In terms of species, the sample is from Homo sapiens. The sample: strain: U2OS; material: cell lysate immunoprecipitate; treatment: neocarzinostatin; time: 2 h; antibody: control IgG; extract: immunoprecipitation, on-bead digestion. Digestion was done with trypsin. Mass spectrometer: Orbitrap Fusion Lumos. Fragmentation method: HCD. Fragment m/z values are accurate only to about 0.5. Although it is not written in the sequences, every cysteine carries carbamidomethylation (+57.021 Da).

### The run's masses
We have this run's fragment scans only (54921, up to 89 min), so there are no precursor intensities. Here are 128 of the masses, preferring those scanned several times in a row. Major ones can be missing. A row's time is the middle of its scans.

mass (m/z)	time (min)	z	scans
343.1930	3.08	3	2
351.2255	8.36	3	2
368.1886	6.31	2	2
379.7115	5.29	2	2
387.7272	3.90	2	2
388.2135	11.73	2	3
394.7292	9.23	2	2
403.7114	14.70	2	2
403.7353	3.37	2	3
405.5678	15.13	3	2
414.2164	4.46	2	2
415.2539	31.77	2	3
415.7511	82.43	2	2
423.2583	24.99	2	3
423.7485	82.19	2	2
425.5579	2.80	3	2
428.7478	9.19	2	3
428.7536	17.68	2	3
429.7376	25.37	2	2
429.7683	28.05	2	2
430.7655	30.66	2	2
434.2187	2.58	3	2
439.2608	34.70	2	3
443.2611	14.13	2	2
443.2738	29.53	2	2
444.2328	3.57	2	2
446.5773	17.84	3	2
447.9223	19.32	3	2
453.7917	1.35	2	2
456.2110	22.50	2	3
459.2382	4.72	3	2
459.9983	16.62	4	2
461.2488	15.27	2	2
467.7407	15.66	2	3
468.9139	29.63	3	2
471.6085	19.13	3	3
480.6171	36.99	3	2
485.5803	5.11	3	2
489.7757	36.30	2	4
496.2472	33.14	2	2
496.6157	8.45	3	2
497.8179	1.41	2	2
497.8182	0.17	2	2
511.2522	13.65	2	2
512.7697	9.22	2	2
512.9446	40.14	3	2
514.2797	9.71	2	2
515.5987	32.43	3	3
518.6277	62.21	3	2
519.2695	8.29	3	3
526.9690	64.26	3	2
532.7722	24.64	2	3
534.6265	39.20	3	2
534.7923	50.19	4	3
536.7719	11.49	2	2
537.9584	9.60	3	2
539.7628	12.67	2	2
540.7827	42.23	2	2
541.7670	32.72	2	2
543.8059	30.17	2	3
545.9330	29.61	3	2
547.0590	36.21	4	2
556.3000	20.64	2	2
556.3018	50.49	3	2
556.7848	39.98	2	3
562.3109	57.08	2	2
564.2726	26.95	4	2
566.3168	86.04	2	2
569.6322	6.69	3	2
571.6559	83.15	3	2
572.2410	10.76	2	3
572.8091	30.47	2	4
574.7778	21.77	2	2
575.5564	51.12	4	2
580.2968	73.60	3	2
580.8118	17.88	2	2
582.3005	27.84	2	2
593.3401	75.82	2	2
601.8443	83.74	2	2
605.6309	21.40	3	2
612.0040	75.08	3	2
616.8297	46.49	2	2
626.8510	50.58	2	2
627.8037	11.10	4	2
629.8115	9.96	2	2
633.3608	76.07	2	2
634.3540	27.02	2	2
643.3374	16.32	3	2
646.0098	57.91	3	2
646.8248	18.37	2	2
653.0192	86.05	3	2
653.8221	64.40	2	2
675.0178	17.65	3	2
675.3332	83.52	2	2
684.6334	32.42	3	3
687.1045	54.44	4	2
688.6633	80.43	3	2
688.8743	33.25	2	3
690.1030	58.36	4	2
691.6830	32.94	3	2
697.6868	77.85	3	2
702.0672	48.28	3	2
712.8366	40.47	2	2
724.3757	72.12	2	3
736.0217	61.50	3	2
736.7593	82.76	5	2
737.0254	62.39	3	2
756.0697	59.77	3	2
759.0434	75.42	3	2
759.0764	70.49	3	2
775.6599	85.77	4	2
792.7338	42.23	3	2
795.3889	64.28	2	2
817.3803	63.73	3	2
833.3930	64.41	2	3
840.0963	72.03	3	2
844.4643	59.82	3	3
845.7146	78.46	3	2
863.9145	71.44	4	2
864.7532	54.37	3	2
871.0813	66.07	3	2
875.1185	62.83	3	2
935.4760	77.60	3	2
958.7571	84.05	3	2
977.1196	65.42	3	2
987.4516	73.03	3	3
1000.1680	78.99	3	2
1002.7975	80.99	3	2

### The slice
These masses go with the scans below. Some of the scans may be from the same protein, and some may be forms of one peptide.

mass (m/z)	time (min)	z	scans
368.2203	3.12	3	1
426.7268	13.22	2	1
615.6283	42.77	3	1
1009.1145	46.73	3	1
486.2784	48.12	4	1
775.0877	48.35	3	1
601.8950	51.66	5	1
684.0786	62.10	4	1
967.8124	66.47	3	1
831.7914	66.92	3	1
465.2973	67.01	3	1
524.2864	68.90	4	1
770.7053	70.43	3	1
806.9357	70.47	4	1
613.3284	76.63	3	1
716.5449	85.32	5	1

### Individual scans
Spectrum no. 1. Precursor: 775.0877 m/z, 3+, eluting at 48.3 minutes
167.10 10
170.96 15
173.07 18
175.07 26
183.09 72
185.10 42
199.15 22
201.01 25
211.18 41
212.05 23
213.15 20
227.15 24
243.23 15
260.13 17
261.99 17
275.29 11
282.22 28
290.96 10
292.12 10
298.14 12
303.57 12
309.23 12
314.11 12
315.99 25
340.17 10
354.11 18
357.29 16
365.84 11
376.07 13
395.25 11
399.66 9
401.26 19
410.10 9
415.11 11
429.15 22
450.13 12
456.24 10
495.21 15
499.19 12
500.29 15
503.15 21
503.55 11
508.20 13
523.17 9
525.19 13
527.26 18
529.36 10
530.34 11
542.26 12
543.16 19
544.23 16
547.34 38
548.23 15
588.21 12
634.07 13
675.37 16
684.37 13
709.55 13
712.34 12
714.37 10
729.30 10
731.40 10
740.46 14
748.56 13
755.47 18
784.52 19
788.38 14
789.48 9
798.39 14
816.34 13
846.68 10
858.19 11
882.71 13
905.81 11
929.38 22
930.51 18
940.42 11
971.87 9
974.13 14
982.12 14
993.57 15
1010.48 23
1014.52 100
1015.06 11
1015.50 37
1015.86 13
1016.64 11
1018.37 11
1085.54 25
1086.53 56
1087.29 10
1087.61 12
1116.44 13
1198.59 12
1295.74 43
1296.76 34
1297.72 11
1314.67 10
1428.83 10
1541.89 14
Annotation:
- y4, 450.13
- y5, 547.34
- y6, 675.37
- y7, 788.38
- y9, 1014.52
- y10, 1085.54
- y11, 1198.59
- y12, 1295.74
- b7, 729.30
- b8, 816.34
- b7-NH3, 712.34
- y1 or b2, 175.07
- b8-H2O or y15^2, 798.39
- y5 isotope, 548.23
- y7 isotope, 789.48
- y12 isotope, 1296.76
Plausible peptides:
* SSVKTPESIVPIAPELQPSTSR 0.99
Source protein: Mediator of DNA damage checkpoint protein 1 (MDC1, Q14676)

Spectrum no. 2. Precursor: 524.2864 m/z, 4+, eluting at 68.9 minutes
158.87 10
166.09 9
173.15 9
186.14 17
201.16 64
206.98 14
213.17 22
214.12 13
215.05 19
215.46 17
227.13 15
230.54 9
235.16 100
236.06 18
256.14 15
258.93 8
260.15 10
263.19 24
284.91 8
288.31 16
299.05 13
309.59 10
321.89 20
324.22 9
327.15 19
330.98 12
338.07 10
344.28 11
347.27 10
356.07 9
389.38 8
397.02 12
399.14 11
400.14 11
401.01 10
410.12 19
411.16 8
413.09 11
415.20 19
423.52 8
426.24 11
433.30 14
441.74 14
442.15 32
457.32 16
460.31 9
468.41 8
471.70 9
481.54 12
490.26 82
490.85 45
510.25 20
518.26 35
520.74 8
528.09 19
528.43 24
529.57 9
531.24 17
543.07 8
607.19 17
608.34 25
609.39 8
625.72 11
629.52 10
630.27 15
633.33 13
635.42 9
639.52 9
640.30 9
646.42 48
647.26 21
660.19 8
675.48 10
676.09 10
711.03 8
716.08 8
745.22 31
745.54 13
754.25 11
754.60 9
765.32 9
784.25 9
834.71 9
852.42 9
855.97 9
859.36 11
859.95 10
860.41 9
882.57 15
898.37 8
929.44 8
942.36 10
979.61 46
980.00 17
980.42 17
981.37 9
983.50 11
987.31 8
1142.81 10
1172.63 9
Annotation:
- y5, 460.31
- y6, 531.24
- y7, 646.42
- y8, 745.22
- y9, 882.57
- y10, 979.61
- y10^2, 490.26
- y17^2, 859.95
- b2, 263.19
- b4, 433.30
- b11^2, 607.19
- y2-NH3, 201.16
- a2, 235.16
- y9^2 or y5-H2O, 442.15
- b6 or b12^2, 675.48
- y7 isotope, 647.26
Plausible peptides:
* FDLGLEDVLIPHVDAGKGAK 0.99
Source protein: Mannosyl-oligosaccharide 1,2-alpha-mannosidase IB (MAN1A2, O60476)

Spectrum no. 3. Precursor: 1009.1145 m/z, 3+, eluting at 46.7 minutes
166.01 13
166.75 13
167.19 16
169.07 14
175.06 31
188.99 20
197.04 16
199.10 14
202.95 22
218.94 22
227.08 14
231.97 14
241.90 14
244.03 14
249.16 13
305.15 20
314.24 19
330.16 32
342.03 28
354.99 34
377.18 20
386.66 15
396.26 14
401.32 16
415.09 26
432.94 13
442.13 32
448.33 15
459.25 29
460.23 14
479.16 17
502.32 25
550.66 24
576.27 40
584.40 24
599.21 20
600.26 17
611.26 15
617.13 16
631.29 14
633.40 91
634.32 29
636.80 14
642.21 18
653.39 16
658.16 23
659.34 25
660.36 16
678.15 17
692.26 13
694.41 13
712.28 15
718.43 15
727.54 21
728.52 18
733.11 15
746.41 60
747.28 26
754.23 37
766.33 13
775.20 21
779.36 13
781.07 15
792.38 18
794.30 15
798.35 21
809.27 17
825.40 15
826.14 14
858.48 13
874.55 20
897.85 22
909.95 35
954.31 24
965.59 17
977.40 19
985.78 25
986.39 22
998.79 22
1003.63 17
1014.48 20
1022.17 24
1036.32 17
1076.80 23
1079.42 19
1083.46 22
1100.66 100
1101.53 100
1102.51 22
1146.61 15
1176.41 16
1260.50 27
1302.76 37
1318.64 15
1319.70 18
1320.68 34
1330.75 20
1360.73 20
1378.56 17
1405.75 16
Annotation:
- y1, 175.06
- y5, 576.27
- y6, 633.40
- y7, 746.41
- y8, 874.55
- y9, 1003.63
- y10, 1100.66
- y12, 1302.76
- y26^2, 1360.73
- b8, 792.38
- b21^2, 1076.80
- b5-H2O, 459.25
- b7-H2O, 659.34
- y6 isotope, 634.32
- y7 isotope, 747.28
Plausible peptides:
* FASGNTVDGYSSSDSFTSDPEQIGSNVTR 0.90
Source protein: a variant or close relative of RalBP1-associated Eps domain-containing protein 1 (REPS1, Q96D71)

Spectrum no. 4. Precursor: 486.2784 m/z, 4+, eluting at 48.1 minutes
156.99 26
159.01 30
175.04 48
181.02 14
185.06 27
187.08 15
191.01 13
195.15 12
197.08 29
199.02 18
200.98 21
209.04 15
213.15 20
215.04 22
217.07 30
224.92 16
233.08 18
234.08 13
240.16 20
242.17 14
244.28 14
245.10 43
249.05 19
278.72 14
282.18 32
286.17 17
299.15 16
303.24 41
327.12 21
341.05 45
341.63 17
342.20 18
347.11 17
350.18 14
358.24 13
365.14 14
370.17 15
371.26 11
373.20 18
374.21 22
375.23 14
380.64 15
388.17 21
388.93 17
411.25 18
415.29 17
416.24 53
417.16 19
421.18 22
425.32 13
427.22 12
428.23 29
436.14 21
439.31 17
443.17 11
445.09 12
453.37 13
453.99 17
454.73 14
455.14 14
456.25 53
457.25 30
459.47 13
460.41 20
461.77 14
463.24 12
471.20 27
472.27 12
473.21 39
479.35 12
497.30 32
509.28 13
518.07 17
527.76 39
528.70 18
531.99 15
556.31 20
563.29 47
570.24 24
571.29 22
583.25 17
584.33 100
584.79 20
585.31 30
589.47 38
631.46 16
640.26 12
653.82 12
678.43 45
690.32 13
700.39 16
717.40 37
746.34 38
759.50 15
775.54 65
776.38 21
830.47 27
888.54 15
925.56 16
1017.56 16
Annotation:
- y1, 175.04
- y2, 303.24
- y3, 416.24
- y4, 563.29
- y4^2, 282.18
- y5, 678.43
- y6, 775.54
- y7, 888.54
- y8, 1017.56
- y8^2, 509.28
- y10^2, 631.46
- b3, 327.12
- b4, 456.25
- b8, 925.56
- b8^2, 463.24
- b9^2, 527.76
- b12^2, 690.32
- y2-NH3, 286.17
- b2-NH3, 197.08
- b5 or b10^2, 584.33
- y3 isotope, 417.16
- y6 isotope, 776.38
Plausible peptides:
* RGIEKPPFELPDFIKR 0.99
Source protein: Splicing factor 3B subunit 2 (SF3B2, Q13435)

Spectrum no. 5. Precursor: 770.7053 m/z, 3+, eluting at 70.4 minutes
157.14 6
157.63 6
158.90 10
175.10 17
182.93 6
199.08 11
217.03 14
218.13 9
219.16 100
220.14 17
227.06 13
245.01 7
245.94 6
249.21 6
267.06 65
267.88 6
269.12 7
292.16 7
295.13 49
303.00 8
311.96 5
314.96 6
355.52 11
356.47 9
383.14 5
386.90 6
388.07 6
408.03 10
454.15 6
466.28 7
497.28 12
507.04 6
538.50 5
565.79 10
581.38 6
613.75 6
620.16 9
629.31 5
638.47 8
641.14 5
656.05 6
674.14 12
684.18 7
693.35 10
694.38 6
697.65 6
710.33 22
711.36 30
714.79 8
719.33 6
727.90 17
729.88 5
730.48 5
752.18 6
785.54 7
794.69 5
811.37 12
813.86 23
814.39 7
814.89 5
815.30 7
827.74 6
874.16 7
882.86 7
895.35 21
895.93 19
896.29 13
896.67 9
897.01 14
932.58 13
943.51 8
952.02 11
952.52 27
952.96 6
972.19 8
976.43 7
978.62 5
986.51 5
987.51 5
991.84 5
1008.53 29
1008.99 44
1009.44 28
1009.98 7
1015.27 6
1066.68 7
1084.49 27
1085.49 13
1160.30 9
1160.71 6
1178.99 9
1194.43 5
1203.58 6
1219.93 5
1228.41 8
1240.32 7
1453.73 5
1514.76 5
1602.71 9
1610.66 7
Annotation:
- y1, 175.10
- y3, 466.28
- y5, 710.33
- y6, 811.37
- y8, 1084.49
- y11^2, 727.90
- y12^2, 785.54
- y13^2, 813.86
- y14^2, 895.35
- y15^2, 952.02
- y16^2, 1008.99
- b2, 295.13
- b3, 408.03
- b5, 684.18
- b10^2, 613.75
- y1-H2O, 157.14
- y5-NH3, 693.35
- a2, 267.06
- y8 isotope, 1085.49
Plausible peptides:
* YMLLYGDRVDSWTPFYQR 0.99
Source protein: Contactin-associated protein 1 (CNTNAP1, P78357)

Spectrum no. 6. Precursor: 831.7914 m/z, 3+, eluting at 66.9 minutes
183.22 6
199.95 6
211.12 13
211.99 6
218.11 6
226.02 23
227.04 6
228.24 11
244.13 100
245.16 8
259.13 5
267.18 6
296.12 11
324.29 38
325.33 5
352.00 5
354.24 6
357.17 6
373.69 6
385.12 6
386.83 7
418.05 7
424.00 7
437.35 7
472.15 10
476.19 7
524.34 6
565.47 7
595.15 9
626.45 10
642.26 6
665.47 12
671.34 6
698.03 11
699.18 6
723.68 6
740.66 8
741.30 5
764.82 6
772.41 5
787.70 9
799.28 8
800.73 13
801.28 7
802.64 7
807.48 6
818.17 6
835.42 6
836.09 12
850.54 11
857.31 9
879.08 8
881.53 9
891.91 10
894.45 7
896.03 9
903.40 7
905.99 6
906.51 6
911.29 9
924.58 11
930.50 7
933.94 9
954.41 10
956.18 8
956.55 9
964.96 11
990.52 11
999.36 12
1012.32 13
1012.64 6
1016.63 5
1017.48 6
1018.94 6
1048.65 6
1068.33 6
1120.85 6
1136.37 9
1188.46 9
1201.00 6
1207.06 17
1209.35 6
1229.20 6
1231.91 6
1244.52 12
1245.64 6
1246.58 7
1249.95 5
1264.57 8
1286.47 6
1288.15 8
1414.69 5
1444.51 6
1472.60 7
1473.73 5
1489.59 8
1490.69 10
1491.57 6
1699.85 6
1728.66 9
Annotation:
- y2, 244.13
- y3, 357.17
- y17^2, 911.29
- b5, 472.15
- b8, 801.28
- b9, 930.50
- b10, 1017.48
- b13, 1244.52
- b14^2, 671.34
- b15, 1472.60
- b16^2, 800.73
- b17, 1699.85
- b17^2, 850.54
- b20^2, 1012.32
- y2-H2O, 226.02
- b10-H2O, 999.36
- b13 isotope, 1245.64
- b15 isotope, 1473.73
Plausible peptides:
* GGYHGSLEESLGGPMKVPILIIPK via the M+1 peak 0.99
Source protein: Transcription factor HIVEP2 (HIVEP2, P31629)

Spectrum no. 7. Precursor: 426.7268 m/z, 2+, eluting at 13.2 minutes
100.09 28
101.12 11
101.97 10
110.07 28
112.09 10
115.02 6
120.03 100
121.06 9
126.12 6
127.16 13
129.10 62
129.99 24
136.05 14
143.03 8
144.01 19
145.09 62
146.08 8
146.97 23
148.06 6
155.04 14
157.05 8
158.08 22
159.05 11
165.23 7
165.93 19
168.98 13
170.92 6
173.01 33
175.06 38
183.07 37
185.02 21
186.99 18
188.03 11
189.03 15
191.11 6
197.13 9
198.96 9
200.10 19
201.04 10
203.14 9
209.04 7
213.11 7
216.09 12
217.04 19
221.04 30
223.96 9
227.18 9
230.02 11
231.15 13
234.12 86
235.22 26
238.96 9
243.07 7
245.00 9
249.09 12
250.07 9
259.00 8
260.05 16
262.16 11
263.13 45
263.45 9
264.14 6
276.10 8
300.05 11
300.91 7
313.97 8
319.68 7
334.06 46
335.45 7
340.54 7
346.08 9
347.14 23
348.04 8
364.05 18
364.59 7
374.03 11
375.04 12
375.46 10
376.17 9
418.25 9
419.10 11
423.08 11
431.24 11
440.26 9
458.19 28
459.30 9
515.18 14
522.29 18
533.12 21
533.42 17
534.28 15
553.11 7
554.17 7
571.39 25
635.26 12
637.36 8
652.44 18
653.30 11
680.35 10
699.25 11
Annotation:
- y1, 146.97
- y2, 234.12
- y3, 347.14
- y6, 680.35
- b2, 173.01
- y1-H2O, 129.10
- y2-H2O, 216.09
- y2-NH3, 217.04
- b2-H2O, 155.04
- a2, 145.09
- imm(F), 120.03
Plausible peptides:
* ATFDAISK 0.90
Source protein: Small ribosomal subunit protein uS5 (RPS2, P15880)

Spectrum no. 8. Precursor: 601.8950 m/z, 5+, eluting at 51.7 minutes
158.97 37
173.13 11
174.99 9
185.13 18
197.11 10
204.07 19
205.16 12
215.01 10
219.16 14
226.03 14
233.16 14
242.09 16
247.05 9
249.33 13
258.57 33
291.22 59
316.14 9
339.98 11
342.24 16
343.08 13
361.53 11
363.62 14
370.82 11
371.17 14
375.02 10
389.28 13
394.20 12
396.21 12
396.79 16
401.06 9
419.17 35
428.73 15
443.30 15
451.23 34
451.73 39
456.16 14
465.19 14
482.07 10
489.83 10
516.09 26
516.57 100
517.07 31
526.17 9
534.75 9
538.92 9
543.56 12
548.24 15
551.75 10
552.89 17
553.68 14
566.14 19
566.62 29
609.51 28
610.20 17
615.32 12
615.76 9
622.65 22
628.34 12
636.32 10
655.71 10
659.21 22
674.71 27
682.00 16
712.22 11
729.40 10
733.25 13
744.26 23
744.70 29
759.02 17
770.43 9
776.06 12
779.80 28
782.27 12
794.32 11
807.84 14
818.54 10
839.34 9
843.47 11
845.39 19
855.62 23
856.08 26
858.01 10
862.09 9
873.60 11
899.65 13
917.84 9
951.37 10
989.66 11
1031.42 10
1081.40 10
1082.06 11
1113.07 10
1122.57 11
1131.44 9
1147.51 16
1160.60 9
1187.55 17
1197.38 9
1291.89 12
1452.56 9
Annotation:
- y2, 204.07
- y3, 291.22
- y4, 419.17
- y5^2, 258.57
- y6, 615.32
- y8, 845.39
- y9, 1031.42
- b2, 219.16
- b6^2, 394.20
- b7^2, 451.23
- b8^2, 517.07
- b14^2, 858.01
- b3-H2O, 316.14
- b5-NH3, 610.20
- y5 or y9^2, 516.09
- y7 or b12^2, 744.26
- b9 or b18^2, 1131.44
- imm(W), 158.97
Plausible peptides:
* AFDRHCNMVLENVKEMWTEVPKSGK 0.99
Source protein: Small nuclear ribonucleoprotein Sm D2 (SNRPD2, P62316)

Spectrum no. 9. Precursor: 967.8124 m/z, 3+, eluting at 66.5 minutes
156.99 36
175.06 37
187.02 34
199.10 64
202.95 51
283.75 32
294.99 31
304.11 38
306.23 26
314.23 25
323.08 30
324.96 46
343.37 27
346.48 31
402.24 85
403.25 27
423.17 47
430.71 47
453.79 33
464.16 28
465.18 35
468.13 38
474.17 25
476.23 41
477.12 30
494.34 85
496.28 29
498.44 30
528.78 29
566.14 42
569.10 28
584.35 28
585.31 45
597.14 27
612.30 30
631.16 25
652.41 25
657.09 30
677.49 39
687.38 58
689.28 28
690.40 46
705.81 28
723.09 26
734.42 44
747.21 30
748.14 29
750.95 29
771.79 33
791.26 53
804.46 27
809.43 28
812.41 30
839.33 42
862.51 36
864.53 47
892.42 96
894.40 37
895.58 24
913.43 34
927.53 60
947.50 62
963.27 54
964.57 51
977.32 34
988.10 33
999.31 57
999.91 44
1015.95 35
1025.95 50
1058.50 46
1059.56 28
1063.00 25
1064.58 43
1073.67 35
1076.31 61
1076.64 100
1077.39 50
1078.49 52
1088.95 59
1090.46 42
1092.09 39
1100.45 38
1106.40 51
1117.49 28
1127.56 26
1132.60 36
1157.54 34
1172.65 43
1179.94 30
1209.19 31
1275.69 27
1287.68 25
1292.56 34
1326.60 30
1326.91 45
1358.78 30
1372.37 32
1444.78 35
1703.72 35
Annotation:
- y1, 175.06
- y4, 402.24
- y6, 677.49
- y7, 734.42
- y8, 791.26
- y9, 892.42
- y10, 963.27
- y11, 1076.64
- y14^2, 689.28
- y22^2, 1106.40
- b4, 423.17
- b5, 494.34
- b7, 690.40
- b9, 862.51
- b11, 1064.58
- b13, 1326.60
- b18^2, 913.43
- a2 or y1-H2O, 156.99
- y4 isotope, 403.25
Plausible peptides:
* AIHTAPVATMAFDPTSTLLATGGCDGAVR 0.99
Source protein: Transducin beta-like protein 3 (TBL3, Q12788)

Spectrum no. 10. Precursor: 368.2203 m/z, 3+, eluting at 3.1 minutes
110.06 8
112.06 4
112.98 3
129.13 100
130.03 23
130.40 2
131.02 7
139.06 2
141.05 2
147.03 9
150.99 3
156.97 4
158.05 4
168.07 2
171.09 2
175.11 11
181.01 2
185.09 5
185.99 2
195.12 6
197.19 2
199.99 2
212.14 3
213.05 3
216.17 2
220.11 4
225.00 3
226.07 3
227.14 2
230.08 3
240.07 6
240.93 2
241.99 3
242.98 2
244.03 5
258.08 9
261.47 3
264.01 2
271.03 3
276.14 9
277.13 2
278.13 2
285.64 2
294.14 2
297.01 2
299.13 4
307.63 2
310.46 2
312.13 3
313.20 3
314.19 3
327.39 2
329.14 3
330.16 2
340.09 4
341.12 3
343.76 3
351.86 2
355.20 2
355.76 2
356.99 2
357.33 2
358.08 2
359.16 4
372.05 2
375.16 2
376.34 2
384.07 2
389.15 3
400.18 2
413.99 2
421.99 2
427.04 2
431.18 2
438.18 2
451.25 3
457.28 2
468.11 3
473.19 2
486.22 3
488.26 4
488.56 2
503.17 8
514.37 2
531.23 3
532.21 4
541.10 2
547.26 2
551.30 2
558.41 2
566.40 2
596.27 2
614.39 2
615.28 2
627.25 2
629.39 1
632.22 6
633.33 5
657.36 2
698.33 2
Annotation:
- y1, 147.03
- y2, 276.14
- y3, 389.15
- b2, 258.08
- b4, 457.28
- y1-H2O, 129.13
Plausible peptides:
* KEKAEKLEK 0.90
Source protein: Protein SCO1 homolog, mitochondrial (SCO1, O75880)

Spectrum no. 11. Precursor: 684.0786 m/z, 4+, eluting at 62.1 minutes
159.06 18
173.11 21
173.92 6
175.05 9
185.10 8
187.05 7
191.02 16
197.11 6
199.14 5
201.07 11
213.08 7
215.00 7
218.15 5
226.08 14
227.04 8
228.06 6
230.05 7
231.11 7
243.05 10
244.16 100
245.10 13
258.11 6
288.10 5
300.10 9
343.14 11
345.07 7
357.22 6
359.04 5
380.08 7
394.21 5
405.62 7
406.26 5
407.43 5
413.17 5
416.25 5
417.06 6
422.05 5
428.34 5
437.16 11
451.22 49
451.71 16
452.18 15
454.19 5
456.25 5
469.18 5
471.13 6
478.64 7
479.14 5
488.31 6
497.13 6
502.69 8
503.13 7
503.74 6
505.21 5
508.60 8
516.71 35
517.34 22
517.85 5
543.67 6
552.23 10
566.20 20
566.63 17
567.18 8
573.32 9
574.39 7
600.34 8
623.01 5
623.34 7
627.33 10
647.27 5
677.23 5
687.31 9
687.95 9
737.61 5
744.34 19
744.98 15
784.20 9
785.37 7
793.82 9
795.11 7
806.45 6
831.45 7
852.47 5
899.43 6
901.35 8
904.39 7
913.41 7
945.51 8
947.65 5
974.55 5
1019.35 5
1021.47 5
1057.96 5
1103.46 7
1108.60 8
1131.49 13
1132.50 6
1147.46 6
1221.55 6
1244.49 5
Compared with scan 8, this peptide measures about 272.15 Da lighter. Shared peaks include scan 8's b7^2 and b8^2. Moved by the same mass: that scan's y6 to 343.14 (y3 here), y8 to 573.32 (y5 here).
Annotation:
- y2, 244.16
- y3, 343.14
- y5, 573.32
- y8, 1019.35
- y9, 1147.46
- b5, 627.33
- b7, 901.35
- b7^2, 451.22
- b8^2, 516.71
- b9^2, 566.20
- b10, 1244.49
- b11^2, 687.31
- b12^2, 744.34
- b13^2, 793.82
- y2-H2O, 226.08
- b2-H2O, 201.07
- a2, 191.02
- b9 or b18^2, 1131.49
- imm(W), 159.06
Plausible peptides:
* AFDRHCNMVLENVKEMWTEVPK 0.99
Source protein: Small nuclear ribonucleoprotein Sm D2 (SNRPD2, P62316)

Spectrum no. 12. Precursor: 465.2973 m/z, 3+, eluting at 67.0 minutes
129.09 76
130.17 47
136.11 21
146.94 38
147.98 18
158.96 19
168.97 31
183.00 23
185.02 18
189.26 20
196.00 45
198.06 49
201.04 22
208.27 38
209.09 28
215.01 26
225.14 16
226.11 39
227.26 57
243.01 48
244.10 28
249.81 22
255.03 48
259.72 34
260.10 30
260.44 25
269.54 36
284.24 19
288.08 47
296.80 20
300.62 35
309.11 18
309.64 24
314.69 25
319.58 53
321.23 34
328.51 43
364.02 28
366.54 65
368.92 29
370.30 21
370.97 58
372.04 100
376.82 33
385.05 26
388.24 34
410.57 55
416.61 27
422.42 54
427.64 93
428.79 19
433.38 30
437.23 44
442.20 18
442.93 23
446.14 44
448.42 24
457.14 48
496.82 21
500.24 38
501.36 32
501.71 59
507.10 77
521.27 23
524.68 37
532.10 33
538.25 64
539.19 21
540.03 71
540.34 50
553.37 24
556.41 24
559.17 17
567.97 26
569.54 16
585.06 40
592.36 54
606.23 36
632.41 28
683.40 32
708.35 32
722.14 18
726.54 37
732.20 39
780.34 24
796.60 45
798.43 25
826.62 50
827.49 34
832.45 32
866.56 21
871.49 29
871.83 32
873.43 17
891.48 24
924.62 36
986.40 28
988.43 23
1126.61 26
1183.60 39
Annotation:
- y1, 146.94
- y2, 260.10
- y3, 388.24
- y6^2, 372.04
- y7, 871.49
- y10, 1183.60
- y10^2, 592.36
- b7, 780.34
- b10^2, 567.97
- y1-H2O, 129.09
- y3-H2O, 370.30
Plausible peptides:
* IPQALEKILQLK 0.99
Source protein: Splicing factor 3B subunit 2 (SF3B2, Q13435)

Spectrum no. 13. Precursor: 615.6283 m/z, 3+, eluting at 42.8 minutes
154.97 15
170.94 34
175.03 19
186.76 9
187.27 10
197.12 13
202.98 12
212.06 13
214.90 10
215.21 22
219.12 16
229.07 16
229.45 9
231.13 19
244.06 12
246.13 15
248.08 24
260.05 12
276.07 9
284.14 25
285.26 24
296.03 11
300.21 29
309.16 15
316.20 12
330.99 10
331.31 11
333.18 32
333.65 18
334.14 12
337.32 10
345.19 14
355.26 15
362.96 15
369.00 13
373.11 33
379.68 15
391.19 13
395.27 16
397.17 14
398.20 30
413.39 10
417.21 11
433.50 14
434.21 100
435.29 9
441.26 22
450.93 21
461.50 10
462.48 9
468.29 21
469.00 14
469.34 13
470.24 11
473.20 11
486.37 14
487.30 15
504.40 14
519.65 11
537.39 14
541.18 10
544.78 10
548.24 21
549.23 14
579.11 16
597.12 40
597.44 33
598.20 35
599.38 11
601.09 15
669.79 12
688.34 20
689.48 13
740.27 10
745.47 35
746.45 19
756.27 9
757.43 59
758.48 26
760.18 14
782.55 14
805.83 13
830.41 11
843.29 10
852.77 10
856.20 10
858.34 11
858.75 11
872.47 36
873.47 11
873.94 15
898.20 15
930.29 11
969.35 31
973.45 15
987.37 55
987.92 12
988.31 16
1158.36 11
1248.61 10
Annotation:
- y1, 175.03
- y2, 246.13
- y3, 333.18
- y4, 434.21
- y5, 597.12
- y6, 757.43
- y7, 872.47
- y8, 987.37
- b3, 355.26
- b4, 486.37
- b5^2, 309.16
- b6, 688.34
- b7, 745.47
- b7^2, 373.11
- b8, 858.34
- b9, 973.45
- b9^2, 487.30
- b10^2, 544.78
- b11, 1248.61
- y3-NH3, 316.20
- b4-H2O, 468.29
- y4 isotope, 435.29
- b7 isotope, 746.45
- y6 isotope, 758.48
- y7 isotope, 873.47
Plausible peptides:
* KLLMMAGIDDCYTSAR 0.99
Source protein: Small ribosomal subunit protein uS5 (RPS2, P15880)

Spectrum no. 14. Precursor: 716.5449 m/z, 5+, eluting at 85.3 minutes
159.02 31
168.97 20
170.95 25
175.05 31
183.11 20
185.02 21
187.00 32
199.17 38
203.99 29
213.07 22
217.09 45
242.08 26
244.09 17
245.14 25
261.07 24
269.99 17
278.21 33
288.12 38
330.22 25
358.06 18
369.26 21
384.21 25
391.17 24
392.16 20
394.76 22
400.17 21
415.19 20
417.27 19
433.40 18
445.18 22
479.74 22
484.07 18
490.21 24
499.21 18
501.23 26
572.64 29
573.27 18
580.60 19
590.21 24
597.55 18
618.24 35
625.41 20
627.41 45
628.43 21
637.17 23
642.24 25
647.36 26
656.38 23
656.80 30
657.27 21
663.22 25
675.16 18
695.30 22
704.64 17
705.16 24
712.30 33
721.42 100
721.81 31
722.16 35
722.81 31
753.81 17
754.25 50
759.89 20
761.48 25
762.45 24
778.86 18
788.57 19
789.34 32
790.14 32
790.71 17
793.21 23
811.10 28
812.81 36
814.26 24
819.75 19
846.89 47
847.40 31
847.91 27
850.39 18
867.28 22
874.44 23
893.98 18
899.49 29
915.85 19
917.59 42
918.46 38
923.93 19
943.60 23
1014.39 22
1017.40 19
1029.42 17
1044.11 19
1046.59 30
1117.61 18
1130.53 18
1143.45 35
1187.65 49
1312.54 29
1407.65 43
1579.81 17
Annotation:
- y2, 278.21
- y3, 391.17
- y5, 618.24
- y7, 788.57
- y8, 917.59
- y9, 1046.59
- y12, 1407.65
- y12^2, 704.64
- y14^2, 789.34
- y15^2, 846.89
- b2, 170.95
- b7^2, 384.21
- b12, 1312.54
- b12^2, 656.80
- b13^2, 721.42
- y2-NH3, 261.07
- y8-H2O, 899.49
- y4 or b9^2, 490.21
Plausible peptides:
* GIKPQKDPDMAMEICATDAVDDMEEGLKVLMK 0.99
Source protein: Pre-rRNA-processing protein TSR1 homolog (TSR1, Q2NL82)

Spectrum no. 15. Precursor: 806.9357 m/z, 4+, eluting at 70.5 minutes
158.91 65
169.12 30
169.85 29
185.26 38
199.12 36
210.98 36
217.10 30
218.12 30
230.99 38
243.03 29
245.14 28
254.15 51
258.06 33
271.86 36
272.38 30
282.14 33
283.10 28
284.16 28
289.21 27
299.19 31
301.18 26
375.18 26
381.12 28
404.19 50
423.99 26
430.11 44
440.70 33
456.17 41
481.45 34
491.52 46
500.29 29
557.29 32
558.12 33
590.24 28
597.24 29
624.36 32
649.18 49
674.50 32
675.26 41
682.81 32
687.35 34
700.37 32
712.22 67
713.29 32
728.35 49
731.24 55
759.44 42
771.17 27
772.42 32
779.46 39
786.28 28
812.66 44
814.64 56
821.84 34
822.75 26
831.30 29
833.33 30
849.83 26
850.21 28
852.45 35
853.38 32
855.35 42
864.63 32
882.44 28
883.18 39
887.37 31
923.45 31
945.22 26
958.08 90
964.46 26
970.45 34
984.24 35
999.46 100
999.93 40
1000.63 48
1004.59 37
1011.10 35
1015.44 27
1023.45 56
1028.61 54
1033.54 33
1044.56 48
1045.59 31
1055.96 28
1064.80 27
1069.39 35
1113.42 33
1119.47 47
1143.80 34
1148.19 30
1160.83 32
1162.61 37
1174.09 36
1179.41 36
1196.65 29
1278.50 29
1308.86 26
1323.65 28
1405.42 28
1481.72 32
Annotation: none
Plausible peptides: unidentified

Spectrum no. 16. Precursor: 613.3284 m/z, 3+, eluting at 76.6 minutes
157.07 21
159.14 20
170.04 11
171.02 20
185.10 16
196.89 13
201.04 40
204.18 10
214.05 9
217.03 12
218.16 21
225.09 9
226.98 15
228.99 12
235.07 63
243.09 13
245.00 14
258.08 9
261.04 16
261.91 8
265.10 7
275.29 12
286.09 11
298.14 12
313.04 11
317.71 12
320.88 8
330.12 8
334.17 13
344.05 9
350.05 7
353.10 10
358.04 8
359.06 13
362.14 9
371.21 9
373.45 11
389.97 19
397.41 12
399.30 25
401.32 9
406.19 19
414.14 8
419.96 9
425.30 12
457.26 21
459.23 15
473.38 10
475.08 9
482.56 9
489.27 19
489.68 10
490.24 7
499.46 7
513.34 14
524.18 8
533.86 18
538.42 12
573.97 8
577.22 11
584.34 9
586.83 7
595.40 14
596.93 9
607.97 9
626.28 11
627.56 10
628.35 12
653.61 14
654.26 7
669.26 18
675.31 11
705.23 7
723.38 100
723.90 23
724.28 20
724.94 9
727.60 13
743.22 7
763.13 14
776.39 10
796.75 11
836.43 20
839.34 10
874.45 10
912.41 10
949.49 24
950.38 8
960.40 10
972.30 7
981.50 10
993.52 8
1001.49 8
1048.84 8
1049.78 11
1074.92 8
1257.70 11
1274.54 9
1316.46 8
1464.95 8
Relative to scan 2, the neutral mass is about 256.15 Da lighter. Moved by the same mass: that scan's y5 to 204.18 (y2 here), y6 to 275.29 (y3 here), y8 to 489.27 (y5 here), y9 to 626.28 (y6 here), y10 to 723.38 (y7 here).
Annotation:
- y2, 204.18
- y3, 275.29
- y5, 489.27
- y6, 626.28
- y7, 723.38
- y7^2, 362.14
- y8, 836.43
- y9, 949.49
- y3-NH3, 258.08
- y7-H2O, 705.23
- a2, 235.07
- b6 or b12^2, 675.31
- y9 isotope, 950.38
Plausible peptides:
* FDLGLEDVLIPHVDAGK 0.98
Source protein: Mannosyl-oligosaccharide 1,2-alpha-mannosidase IB (MAN1A2, O60476)

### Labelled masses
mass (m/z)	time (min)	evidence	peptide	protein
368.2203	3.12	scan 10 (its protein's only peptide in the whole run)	KEKAEKLEK	SCO1 (rests on one peptide)
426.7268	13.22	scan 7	ATFDAISK	RPS2
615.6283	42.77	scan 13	KLLMMAGIDDCYTSAR	RPS2
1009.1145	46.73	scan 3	FASGNTVDGYSSSDSFTSDPEQIGSNVTR	a variant or close relative of REPS1
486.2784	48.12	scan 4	RGIEKPPFELPDFIKR	SF3B2
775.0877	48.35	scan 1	SSVKTPESIVPIAPELQPSTSR	MDC1
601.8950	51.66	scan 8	AFDRHCNMVLENVKEMWTEVPKSGK	SNRPD2
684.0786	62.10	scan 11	AFDRHCNMVLENVKEMWTEVPK	SNRPD2
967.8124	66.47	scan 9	AIHTAPVATMAFDPTSTLLATGGCDGAVR	TBL3
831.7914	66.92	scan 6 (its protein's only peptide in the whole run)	GGYHGSLEESLGGPMKVPILIIPK via the M+1 peak	HIVEP2 (rests on one peptide)
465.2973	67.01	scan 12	IPQALEKILQLK	SF3B2
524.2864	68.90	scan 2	FDLGLEDVLIPHVDAGKGAK	MAN1A2
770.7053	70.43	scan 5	YMLLYGDRVDSWTPFYQR	CNTNAP1
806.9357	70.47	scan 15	no label	-
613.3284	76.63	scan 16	FDLGLEDVLIPHVDAGK	MAN1A2
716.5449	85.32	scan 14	GIKPQKDPDMAMEICATDAVDDMEEGLKVLMK	TSR1

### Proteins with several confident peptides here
- Scans 2 and 16: 2 peptides of Mannosyl-oligosaccharide 1,2-alpha-mannosidase IB (MAN1A2, O60476). These scans cover residues 66-85 of its 641 residues.
- Scans 4 and 12: 2 peptides of Splicing factor 3B subunit 2 (SF3B2, Q13435). These scans cover residues 269-280 and 515-530 of its 895 residues.
- Scans 7 and 13: 2 peptides of Small ribosomal subunit protein uS5 (RPS2, P15880). These scans cover residues 212-227 and 239-246 of its 293 residues.
- Scans 8 and 11: 2 peptides of Small nuclear ribonucleoprotein Sm D2 (SNRPD2, P62316). These scans cover residues 58-82 of its 118 residues.